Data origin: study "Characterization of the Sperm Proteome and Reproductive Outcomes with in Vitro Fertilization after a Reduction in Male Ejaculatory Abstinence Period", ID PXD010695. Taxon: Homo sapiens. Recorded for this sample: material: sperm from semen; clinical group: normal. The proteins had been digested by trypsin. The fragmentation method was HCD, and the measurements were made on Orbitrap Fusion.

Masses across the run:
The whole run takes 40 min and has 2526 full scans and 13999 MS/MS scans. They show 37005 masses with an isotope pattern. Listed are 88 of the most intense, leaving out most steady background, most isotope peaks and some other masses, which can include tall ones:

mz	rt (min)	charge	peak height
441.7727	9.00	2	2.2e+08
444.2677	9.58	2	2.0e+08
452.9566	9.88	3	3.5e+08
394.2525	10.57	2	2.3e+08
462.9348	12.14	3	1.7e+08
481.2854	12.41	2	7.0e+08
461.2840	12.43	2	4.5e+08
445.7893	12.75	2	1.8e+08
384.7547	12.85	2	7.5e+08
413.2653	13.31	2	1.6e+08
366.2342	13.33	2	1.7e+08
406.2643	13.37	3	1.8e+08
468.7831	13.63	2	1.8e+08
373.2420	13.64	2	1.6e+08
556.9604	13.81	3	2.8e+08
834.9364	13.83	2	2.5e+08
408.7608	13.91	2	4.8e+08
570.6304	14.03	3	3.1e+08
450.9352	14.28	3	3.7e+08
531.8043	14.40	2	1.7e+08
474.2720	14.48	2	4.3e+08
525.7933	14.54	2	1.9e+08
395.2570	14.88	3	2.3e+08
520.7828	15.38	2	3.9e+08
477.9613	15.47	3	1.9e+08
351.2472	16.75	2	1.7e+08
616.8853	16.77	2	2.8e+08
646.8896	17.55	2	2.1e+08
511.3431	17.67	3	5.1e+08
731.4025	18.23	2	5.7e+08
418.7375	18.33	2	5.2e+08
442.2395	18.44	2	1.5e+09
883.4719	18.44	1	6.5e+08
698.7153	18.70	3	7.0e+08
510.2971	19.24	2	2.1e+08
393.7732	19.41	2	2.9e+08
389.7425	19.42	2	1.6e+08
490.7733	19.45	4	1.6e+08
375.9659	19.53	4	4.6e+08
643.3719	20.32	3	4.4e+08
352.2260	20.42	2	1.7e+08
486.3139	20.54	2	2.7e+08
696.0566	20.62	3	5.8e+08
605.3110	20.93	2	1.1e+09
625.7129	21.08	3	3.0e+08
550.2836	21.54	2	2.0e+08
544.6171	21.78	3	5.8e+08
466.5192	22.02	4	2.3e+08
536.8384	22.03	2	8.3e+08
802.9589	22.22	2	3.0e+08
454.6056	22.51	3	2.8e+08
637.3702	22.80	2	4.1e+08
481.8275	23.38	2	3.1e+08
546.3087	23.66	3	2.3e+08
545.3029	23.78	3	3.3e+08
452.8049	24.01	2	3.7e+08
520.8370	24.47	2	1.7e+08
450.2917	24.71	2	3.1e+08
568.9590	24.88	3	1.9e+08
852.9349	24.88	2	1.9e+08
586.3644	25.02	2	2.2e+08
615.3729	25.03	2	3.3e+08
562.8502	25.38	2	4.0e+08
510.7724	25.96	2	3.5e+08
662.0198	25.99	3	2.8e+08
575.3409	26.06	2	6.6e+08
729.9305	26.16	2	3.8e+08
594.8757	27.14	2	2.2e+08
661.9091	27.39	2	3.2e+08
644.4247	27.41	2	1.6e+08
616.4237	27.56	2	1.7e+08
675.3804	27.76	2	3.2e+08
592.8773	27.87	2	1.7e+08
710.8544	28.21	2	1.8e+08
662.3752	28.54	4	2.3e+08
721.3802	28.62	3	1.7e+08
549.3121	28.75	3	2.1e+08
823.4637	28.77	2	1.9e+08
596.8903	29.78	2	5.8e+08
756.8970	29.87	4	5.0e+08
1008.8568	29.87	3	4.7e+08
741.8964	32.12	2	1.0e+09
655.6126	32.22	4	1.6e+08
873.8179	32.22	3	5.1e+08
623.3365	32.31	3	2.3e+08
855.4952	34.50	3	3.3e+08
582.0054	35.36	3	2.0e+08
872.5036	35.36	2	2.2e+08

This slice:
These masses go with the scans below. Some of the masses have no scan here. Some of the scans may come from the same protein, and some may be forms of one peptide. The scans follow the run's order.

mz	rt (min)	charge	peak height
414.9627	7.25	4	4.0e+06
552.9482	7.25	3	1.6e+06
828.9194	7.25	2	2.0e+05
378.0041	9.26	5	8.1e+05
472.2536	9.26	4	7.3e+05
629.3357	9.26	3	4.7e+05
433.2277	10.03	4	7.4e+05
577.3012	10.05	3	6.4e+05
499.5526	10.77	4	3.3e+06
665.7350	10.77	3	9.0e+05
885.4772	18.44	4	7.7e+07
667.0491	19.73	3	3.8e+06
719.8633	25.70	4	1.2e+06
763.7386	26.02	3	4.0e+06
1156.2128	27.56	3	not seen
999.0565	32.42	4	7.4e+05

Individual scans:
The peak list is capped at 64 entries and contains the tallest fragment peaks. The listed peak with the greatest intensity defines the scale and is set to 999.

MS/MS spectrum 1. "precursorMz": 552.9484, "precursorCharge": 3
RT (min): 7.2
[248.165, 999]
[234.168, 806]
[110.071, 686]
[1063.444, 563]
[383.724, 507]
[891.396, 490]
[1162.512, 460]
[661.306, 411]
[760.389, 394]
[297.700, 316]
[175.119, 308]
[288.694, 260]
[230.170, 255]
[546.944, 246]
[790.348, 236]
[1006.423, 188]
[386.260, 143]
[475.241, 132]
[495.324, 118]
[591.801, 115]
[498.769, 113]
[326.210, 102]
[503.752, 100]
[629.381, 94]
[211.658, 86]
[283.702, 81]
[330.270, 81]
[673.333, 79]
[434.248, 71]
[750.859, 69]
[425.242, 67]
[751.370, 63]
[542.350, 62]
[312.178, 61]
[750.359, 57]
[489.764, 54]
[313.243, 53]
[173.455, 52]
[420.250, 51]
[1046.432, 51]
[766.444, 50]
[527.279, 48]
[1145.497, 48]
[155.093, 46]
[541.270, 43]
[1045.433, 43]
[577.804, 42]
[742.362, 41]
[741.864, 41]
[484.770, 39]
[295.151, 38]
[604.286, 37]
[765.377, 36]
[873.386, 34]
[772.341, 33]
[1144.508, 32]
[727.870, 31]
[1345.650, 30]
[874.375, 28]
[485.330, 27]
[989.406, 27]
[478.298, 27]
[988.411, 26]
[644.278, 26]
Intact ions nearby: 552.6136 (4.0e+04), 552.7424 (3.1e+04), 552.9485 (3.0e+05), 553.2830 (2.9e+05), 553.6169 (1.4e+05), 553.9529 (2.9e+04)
Assigned peaks: 248.165: b2(2+), 110.071: imm(H), 1063.444: y9, 383.724: b5(2+), 891.396: y7, 1162.512: y10, 661.306: y5, 760.389: y11(2+), 297.700: b3(2+), 175.119: y1, 288.694: b3-H2O(2+), 230.170: tag ion, 546.944: precursor-H2O(3+), 790.348: y6, 1006.423: y8, 475.241: y3, 495.324: b2, 591.801: b9(2+), 498.769: b7(2+), 326.210: b4(2+), 629.381: int K(tmt)VGD, 673.333: b10(2+), 434.248: b6(2+), 425.242: b6-H2O(2+), 312.178: y2, 489.764: b7-H2O(2+), 1046.432: y9-H2O 13C, 766.444: b5, 527.279: b8(2+), 1045.433: y9-H2O, 742.362: b11(2+) 13C, 741.864: b11(2+), 295.151: y2-NH3, 604.286: y4, 873.386: y7-H2O, 772.341: y6-H2O, 1144.508: y10-H2O, 1345.650: b10, 874.375: y7-NH3, 478.298: b2-NH3, 988.411: y8-H2O, 644.278: y5-NH3
Proposed sequence: HK(tmt)VGDTEGEYHR 99%

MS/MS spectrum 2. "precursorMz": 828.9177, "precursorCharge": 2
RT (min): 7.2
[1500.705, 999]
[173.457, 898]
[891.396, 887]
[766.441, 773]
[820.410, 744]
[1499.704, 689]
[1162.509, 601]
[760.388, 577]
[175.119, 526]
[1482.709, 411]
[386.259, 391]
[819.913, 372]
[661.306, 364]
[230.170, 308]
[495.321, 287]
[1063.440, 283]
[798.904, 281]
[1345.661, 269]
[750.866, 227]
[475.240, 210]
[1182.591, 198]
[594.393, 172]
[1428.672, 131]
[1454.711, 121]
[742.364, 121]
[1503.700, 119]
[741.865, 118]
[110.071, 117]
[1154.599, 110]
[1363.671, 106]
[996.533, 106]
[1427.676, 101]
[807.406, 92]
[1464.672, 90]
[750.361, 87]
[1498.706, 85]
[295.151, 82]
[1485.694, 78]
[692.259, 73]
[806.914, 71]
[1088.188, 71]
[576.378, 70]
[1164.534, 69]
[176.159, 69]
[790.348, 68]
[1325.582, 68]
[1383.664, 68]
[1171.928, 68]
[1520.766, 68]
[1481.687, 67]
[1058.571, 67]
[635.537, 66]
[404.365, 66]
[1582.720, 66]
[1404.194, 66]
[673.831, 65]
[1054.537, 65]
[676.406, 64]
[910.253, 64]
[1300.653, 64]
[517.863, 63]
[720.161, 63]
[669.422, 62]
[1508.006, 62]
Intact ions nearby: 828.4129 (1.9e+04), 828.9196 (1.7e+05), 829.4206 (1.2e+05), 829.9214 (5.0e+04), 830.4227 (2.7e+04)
Same neutral mass as scan 1, in a different charge state and at about the same time. The peaks in common include scan 1's y1, y3, y5, y6, y7, y9, y10 and y11(2+).
Assigned peaks: 891.396: y7, 766.441: b5, 820.410: precursor-NH3(2+), 1162.509: y10, 760.388: y11(2+), 175.119: y1, 1482.709: b11, 819.913: precursor-H2O(2+), 661.306: y5, 230.170: tag ion, 495.321: b2, 1063.440: y9, 1345.661: b10, 475.240: y3, 1182.591: b9, 594.393: b3, 742.364: b11(2+) 13C, 741.865: b11(2+), 110.071: imm(H), 1154.599: a9, 996.533: b7, 295.151: y2-NH3, 576.378: b3-H2O, 790.348: y6
Proposed sequence: HK(tmt)VGDTEGEYHR 99%

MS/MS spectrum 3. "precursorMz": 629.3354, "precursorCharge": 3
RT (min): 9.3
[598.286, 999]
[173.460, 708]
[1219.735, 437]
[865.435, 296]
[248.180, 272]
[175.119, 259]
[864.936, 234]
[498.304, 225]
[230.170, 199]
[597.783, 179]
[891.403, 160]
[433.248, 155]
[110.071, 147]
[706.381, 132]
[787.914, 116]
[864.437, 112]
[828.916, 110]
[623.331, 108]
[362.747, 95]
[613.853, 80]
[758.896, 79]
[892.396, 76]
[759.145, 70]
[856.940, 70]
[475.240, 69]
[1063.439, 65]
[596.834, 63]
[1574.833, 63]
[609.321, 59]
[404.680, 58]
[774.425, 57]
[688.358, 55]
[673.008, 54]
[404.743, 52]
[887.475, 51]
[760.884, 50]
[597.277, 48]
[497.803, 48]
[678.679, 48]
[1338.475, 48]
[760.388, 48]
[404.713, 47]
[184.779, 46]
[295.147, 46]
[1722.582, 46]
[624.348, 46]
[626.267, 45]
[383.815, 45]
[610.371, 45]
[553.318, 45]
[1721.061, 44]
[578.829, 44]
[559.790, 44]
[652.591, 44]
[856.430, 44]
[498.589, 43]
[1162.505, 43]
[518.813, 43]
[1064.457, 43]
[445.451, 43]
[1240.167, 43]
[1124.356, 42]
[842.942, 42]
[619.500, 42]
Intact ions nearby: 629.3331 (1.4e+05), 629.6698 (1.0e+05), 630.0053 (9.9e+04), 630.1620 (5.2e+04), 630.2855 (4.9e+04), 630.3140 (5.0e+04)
Compared with scan 1, this peptide measures about 229.16 Da heavier. Recurring here: scan 1's y1, y3, y7, y9, y10 and y11(2+). Shifted by that mass, divided by the ion's charge: that scan's b2(2+) to 362.747, b5(2+) to 498.304, b9(2+) to 706.381, b10 to 1574.833, b10(2+) to 787.914.
Assigned peaks: 175.119: y1, 498.304: b5(2+), 230.170: tag ion, 891.403: y7, 110.071: imm(H), 706.381: b9(2+), 787.914: b10(2+), 623.331: precursor-H2O(3+), 362.747: b2(2+), 475.240: y3, 1063.439: y9, 1574.833: b10, 760.884: y11(2+) 13C, 760.388: y11(2+), 295.147: y2-NH3, 1162.505: y10
Proposed sequence: (tmt)-HK(tmt)VGDTEGEYHR 99%

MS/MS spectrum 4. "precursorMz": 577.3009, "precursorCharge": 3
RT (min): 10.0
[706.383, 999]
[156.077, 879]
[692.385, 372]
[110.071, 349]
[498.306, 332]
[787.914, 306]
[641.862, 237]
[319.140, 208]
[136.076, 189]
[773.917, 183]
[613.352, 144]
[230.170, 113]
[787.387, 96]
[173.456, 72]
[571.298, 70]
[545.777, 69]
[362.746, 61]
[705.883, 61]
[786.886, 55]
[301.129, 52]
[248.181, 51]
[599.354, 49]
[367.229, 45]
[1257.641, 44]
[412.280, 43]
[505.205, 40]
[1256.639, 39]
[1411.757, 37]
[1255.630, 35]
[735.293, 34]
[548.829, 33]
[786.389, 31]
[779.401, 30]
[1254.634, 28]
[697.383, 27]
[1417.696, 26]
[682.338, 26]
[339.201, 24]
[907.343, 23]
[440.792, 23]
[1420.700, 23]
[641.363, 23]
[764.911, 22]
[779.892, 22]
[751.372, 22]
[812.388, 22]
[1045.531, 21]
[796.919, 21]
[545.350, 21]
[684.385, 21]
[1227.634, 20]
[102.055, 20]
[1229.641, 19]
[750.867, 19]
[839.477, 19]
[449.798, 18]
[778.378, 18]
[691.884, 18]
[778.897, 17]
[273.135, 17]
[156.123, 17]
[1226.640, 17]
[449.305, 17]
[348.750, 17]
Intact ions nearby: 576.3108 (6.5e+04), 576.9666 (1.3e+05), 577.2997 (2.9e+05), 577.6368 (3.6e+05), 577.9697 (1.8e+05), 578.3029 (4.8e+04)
Against scan 3, this peptide measures about 156.10 Da lighter. The peaks in common include scan 3's b2(2+), b5(2+), b9(2+) and b10(2+). Shifted by that mass, divided by the ion's charge: that scan's y3 to 319.140 (y2 here), y7 to 735.293 (y6 here), y9 to 907.343 (y8 here), y11(2+) to 682.338 (y10(2+) here).
Assigned peaks: 706.383: b9(2+), 156.077: y1, 110.071: imm(H), 498.306: b5(2+), 787.914: b10(2+), 641.862: b8(2+), 319.140: y2, 136.076: imm(Y), 613.352: b7(2+), 230.170: tag ion, 571.298: precursor-H2O(3+), 362.746: b2(2+), 301.129: y2-H2O, 367.229: b1, 412.280: b3(2+), 505.205: y4, 1411.757: b9, 735.293: y6, 548.829: b6(2+), 779.401: b10-NH3(2+), 697.383: b9-H2O(2+), 682.338: y10(2+), 907.343: y8, 440.792: b4(2+), 102.055: imm(E)
Proposed sequence: (tmt)-HK(tmt)VGDTEGEYH 99%

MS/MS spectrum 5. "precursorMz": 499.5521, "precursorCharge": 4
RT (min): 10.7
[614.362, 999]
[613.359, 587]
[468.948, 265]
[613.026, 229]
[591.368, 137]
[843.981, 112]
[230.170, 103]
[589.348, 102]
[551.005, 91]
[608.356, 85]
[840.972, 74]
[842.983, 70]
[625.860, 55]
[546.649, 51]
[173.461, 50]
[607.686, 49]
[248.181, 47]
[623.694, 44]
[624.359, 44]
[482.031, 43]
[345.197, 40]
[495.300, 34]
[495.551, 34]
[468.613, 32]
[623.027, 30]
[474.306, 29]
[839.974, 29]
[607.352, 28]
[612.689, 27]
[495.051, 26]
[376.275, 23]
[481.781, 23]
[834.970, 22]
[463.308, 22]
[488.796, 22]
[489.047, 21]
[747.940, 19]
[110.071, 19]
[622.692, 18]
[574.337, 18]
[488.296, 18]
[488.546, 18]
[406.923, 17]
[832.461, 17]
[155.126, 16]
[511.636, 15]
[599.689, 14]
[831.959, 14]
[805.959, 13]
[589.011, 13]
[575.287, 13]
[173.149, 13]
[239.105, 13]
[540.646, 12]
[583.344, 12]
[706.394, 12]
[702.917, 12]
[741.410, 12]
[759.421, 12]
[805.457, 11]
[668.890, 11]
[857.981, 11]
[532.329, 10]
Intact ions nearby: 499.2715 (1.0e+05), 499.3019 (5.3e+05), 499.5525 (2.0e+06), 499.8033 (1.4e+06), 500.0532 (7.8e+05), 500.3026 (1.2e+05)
Assigned peaks: 468.948: b6(3+), 591.368: y3, 230.170: tag ion, 551.005: y8(3+), 345.197: b1, 495.300: precursor-NH3(4+), 495.551: precursor-NH3(4+) 13C, 474.306: y6(3+), 495.051: precursor-H2O(4+), 376.275: y1, 463.308: y2, 574.337: y3-NH3, 511.636: b7(3+), 575.287: b3, 540.646: b8(3+), 706.394: y4, 702.917: b6(2+), 532.329: y5(2+)
Proposed sequence: (tmt)-DTEK(tmt)K(tmt)DQSK(tmt) 99%

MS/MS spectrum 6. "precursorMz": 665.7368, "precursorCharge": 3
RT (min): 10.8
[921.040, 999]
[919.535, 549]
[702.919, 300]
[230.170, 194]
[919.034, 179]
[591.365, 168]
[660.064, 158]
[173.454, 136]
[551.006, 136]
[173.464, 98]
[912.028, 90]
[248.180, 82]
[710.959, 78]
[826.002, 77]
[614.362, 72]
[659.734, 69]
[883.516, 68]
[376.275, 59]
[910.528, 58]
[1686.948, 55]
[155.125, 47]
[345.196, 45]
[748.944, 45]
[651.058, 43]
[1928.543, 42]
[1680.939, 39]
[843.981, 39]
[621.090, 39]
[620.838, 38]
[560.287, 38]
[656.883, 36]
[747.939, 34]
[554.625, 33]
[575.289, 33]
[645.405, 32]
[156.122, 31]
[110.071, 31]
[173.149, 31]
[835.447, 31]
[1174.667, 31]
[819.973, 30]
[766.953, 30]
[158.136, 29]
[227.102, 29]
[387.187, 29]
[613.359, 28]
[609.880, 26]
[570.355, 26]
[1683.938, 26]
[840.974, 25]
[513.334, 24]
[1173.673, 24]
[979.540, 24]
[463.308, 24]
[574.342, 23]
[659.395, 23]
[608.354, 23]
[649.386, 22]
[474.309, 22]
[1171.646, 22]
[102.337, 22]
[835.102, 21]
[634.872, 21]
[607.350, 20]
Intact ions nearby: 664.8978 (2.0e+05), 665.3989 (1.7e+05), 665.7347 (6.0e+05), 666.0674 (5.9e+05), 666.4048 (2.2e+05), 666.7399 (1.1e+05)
Same neutral mass as scan 5, at another charge and at about the same time. Shared peaks include scan 5's b1, b3, b6(2+), y1, y2, y3, y6(3+) and y8(3+).
Assigned peaks: 702.919: b6(2+), 230.170: tag ion, 591.365: y3, 660.064: precursor-NH3(3+), 551.006: y8(3+), 710.959: y6(2+), 826.002: y8(2+), 659.734: precursor-H2O(3+), 376.275: y1, 345.196: b1, 575.289: b3, 645.405: b5(2+), 766.953: b7(2+), 463.308: y2, 574.342: y3-NH3, 474.309: y6(3+)
Proposed sequence: (tmt)-DTEK(tmt)K(tmt)DQSK(tmt) 99%

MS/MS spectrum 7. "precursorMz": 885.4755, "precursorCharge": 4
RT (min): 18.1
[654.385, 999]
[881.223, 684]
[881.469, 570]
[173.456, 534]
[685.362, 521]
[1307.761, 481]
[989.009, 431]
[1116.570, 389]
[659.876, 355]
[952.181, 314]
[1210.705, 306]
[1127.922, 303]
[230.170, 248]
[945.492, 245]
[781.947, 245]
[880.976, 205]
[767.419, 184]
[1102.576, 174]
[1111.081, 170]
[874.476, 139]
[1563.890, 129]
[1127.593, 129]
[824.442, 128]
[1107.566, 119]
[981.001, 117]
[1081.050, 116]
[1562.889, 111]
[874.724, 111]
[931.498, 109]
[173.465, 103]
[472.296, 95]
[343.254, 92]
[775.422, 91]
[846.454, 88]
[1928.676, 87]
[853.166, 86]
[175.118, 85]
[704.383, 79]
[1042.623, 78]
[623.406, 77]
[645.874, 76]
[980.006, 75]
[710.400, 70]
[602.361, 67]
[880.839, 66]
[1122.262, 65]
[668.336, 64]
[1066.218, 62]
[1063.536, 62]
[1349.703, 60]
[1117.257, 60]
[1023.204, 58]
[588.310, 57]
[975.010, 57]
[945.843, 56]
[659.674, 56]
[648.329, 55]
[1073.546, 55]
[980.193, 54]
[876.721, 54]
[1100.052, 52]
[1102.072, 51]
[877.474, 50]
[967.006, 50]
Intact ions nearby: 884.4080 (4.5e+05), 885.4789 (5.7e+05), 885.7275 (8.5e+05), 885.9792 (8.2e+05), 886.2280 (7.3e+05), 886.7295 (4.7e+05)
Assigned peaks: 654.385: y10(2+), 881.223: precursor-NH3(4+), 881.469: b12(2+), 685.362: y6, 1307.761: y10, 989.009: b14(2+), 1116.570: b17(2+), 659.876: b8(2+), 952.181: b21(3+), 1210.705: y9, 230.170: tag ion, 945.492: b13(2+), 781.947: y13(2+), 880.976: precursor-H2O(4+), 767.419: b10(2+), 1111.081: y19(2+), 1563.890: y13 13C, 824.442: b11(2+), 1107.566: b17-H2O(2+), 1081.050: b16(2+), 1562.889: y13, 472.296: b2, 343.254: b1, 775.422: b5, 846.454: b6, 175.118: y1, 704.383: b4, 1042.623: y7, 623.406: int PPAK(tmt), 645.874: y10-NH3(2+), 980.006: b14-H2O(2+), 710.400: b9(2+), 602.361: b7(2+), 1122.262: b26(3+), 668.336: y6-NH3, 1066.218: y26(3+), 1023.204: y25(3+), 588.310: y5, 945.843: y23(3+), 1102.072: y19-H2O(2+)
Proposed sequence: (tmt)-LEMTAAK(tmt)N(deam)TNNNQSPSAPPAK(tmt)PPSTQR 99%

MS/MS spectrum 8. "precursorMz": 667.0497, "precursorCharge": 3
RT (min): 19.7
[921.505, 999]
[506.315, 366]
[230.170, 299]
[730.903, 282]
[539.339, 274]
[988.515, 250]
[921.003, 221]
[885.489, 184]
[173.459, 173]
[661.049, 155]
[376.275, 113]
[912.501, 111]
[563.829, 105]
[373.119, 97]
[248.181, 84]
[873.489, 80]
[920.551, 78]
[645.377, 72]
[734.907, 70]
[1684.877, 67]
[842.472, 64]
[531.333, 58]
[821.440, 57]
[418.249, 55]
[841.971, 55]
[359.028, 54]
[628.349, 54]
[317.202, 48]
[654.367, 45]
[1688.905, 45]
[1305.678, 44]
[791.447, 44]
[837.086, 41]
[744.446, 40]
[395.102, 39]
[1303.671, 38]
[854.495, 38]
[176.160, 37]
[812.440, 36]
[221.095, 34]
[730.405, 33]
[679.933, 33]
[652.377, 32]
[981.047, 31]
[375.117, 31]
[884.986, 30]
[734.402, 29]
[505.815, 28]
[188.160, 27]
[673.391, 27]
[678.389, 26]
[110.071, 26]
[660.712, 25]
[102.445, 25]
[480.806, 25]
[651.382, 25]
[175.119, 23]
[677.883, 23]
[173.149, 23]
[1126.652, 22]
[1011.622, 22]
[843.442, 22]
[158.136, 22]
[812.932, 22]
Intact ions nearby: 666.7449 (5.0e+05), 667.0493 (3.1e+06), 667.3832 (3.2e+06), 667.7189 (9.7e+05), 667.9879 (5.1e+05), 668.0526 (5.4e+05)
Assigned peaks: 506.315: y4(2+), 230.170: tag ion, 730.903: b9(2+), 539.339: y2, 988.515: b7, 661.049: precursor-H2O(3+), 376.275: y1, 563.829: y5(2+), 873.489: b6, 645.377: b4, 734.907: y8(2+), 842.472: y10(2+) 13C, 531.333: b3, 418.249: b2, 841.971: y10(2+), 628.349: y6(2+), 317.202: b1, 654.367: y3, 791.447: y9(2+), 744.446: b5, 812.440: b10(2+), 673.391: b8(2+), 678.389: y7(2+) 13C, 677.883: y7(2+), 1126.652: y5, 1011.622: y4
Proposed sequence: (tmt)-STLNVEDK(tmt)DYK(tmt) 99%

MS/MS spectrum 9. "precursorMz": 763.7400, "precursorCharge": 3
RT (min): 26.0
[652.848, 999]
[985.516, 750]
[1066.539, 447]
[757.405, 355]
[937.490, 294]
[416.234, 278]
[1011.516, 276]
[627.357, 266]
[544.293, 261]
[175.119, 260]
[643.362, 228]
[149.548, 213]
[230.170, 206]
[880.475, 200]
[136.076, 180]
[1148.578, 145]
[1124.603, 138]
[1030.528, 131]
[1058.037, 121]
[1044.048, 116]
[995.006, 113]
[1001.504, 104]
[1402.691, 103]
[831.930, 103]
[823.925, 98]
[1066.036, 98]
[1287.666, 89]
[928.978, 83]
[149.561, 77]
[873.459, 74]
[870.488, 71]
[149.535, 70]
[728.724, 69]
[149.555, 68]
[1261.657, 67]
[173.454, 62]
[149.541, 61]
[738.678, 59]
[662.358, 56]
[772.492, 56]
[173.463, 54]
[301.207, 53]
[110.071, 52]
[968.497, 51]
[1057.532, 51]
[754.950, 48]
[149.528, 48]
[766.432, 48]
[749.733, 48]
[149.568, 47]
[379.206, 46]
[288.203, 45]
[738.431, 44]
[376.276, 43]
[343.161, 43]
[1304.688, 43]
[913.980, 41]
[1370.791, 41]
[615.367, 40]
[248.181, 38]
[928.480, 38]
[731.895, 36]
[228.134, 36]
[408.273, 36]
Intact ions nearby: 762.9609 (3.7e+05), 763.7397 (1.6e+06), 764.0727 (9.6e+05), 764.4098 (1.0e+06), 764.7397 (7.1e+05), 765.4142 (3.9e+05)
Assigned peaks: 652.848: y10(2+), 985.516: b7, 757.405: b5, 937.490: y15(2+), 416.234: b2, 1011.516: y8-NH3, 627.357: y5, 544.293: b3, 175.119: y1, 643.362: b4, 230.170: tag ion, 880.475: y7-NH3, 136.076: imm(Y), 1148.578: b8, 1124.603: y9-NH3, 1058.037: b16(2+), 995.006: y16(2+), 1001.504: b15(2+), 1402.691: y11-NH3, 831.930: b12(2+), 823.925: y13(2+), 1287.666: y10-NH3, 928.978: y15-NH3(2+), 873.459: y14(2+), 870.488: b6, 1261.657: b9, 301.207: b1, 968.497: b7-NH3, 766.432: y6-NH3, 288.203: y2, 343.161: int DQV, 1304.688: y10, 615.367: a4, 928.480: y15-H2O(2+), 228.134: int QV
Proposed sequence: (tmt)-ADQVNIDYLMNRPQNLR 99%

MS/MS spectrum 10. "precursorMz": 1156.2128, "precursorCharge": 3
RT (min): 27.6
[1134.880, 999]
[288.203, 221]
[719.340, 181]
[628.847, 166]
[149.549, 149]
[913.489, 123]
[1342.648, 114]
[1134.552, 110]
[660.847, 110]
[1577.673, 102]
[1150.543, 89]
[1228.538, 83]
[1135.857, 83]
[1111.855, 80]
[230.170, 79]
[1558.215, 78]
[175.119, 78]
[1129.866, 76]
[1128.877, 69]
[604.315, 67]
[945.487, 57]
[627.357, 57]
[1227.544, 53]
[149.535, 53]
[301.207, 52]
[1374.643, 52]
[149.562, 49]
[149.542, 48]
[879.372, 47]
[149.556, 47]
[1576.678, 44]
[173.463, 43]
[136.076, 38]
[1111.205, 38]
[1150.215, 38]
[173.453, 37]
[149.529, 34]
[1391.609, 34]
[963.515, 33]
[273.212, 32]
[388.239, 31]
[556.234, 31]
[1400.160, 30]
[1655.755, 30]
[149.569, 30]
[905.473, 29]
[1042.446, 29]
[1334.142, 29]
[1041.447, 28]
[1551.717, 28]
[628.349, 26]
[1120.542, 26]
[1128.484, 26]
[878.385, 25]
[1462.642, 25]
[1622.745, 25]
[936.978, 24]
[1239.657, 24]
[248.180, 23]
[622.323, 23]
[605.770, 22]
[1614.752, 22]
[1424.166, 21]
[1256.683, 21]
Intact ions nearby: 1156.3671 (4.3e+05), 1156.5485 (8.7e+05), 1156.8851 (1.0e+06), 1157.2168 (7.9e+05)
Relative to scan 9, this peptide measures about 1177.42 Da heavier. Shared peaks include scan 9's b1, y1, y2 and y5.
Assigned peaks: 1134.880: precursor-CH4SO(3+), 288.203: y2, 719.340: b5, 628.847: y10-CH4SO(2+), 913.489: y15-CH4SO(2+), 1342.648: y22-CH4SO(2+), 660.847: y10(2+), 1577.673: b12, 1150.543: precursor-NH3(3+), 1228.538: b9, 230.170: tag ion, 175.119: y1, 604.315: b4, 945.487: y15(2+), 627.357: y5, 301.207: b1, 1374.643: y22(2+), 879.372: b6, 136.076: imm(Y), 1150.215: precursor-H2O(3+), 1391.609: b10, 273.212: a1, 388.239: b2, 1042.446: b7, 1462.642: b11, 936.978: y15-NH3(2+), 1256.683: y10-CH4SO
Proposed sequence: (tmt)-ASSEN(deam)C(cam)YSVYADQVNIDYLM(ox)NRPQNLR 98%

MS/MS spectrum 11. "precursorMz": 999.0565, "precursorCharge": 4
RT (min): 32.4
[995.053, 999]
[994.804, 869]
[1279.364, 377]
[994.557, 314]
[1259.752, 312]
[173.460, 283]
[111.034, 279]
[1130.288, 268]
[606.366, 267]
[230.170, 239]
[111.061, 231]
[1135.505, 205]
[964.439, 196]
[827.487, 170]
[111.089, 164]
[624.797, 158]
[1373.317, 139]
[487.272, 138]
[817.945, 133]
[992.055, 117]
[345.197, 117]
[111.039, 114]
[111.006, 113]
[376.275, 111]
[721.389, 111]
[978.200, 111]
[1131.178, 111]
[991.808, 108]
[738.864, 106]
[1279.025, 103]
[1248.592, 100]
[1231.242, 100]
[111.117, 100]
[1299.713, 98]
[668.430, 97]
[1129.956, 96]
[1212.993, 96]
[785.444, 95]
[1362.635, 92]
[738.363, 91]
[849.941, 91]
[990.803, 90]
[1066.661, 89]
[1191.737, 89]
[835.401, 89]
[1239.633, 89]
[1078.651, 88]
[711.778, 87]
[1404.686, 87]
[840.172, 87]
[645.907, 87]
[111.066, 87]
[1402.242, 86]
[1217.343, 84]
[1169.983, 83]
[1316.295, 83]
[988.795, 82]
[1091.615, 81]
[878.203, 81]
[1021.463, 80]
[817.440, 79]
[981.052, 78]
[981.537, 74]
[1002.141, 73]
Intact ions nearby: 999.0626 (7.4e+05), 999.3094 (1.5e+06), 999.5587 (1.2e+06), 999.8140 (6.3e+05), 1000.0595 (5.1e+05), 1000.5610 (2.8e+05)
Assigned peaks: 995.053: precursor-NH3(4+) 13C, 994.804: precursor-NH3(4+), 994.557: precursor-H2O(4+), 1259.752: y16(2+), 1130.288: b26(3+) 13C, 606.366: y3, 230.170: tag ion, 1135.505: b10, 964.439: b8, 1373.317: y18(2+), 487.272: b3, 345.197: b1, 376.275: y1, 721.389: y4, 1131.178: y13(2+), 1248.592: b11, 1231.242: y15(2+), 668.430: y11(3+), 1129.956: b26(3+), 1362.635: b12, 1066.661: y12(2+), 1191.737: y6, 835.401: b7, 1078.651: y5, 840.172: y16(3+), 645.907: y7(2+), 1316.295: y17(2+), 1091.615: b25(3+), 1021.463: b9, 1002.141: y11(2+)
Proposed sequence: (tmt)-DAASSSSEGNLNLGSLEEK(tmt)EIIVIK(tmt)DTEK(tmt) 99%

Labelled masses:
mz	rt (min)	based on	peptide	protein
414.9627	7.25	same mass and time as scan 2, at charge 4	HK(tmt)VGDTEGEYHR	AKAP4
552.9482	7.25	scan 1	HK(tmt)VGDTEGEYHR	AKAP4
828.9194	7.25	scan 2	HK(tmt)VGDTEGEYHR	AKAP4
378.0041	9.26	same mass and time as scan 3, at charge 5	(tmt)-HK(tmt)VGDTEGEYHR	AKAP4
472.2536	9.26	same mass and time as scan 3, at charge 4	(tmt)-HK(tmt)VGDTEGEYHR	AKAP4
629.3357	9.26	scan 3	(tmt)-HK(tmt)VGDTEGEYHR	AKAP4
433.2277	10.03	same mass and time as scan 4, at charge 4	(tmt)-HK(tmt)VGDTEGEYH	AKAP4
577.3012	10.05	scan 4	(tmt)-HK(tmt)VGDTEGEYH	AKAP4
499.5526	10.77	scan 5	(tmt)-DTEK(tmt)K(tmt)DQSK(tmt)	AKAP4
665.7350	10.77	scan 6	(tmt)-DTEK(tmt)K(tmt)DQSK(tmt)	AKAP4
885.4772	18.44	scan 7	(tmt)-LEMTAAK(tmt)N(deam)TNNNQSPSAPPAK(tmt)PPSTQR	AKAP4
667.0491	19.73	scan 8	(tmt)-STLNVEDK(tmt)DYK(tmt)	AKAP4
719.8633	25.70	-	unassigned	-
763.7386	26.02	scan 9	(tmt)-ADQVNIDYLMNRPQNLR	AKAP4
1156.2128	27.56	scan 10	(tmt)-ASSEN(deam)C(cam)YSVYADQVNIDYLM(ox)NRPQNLR	AKAP4
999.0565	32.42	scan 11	(tmt)-DAASSSSEGNLNLGSLEEK(tmt)EIIVIK(tmt)DTEK(tmt)	AKAP4

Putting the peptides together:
- Scans 1, 2, 3, 4, 5, 6, 7, 8, 9, 10 and 11: 8 peptides of A-kinase anchor protein 4 (AKAP4, Q5JQC9). These scans cover residues 48-92 and 138-203 of its 854 residues.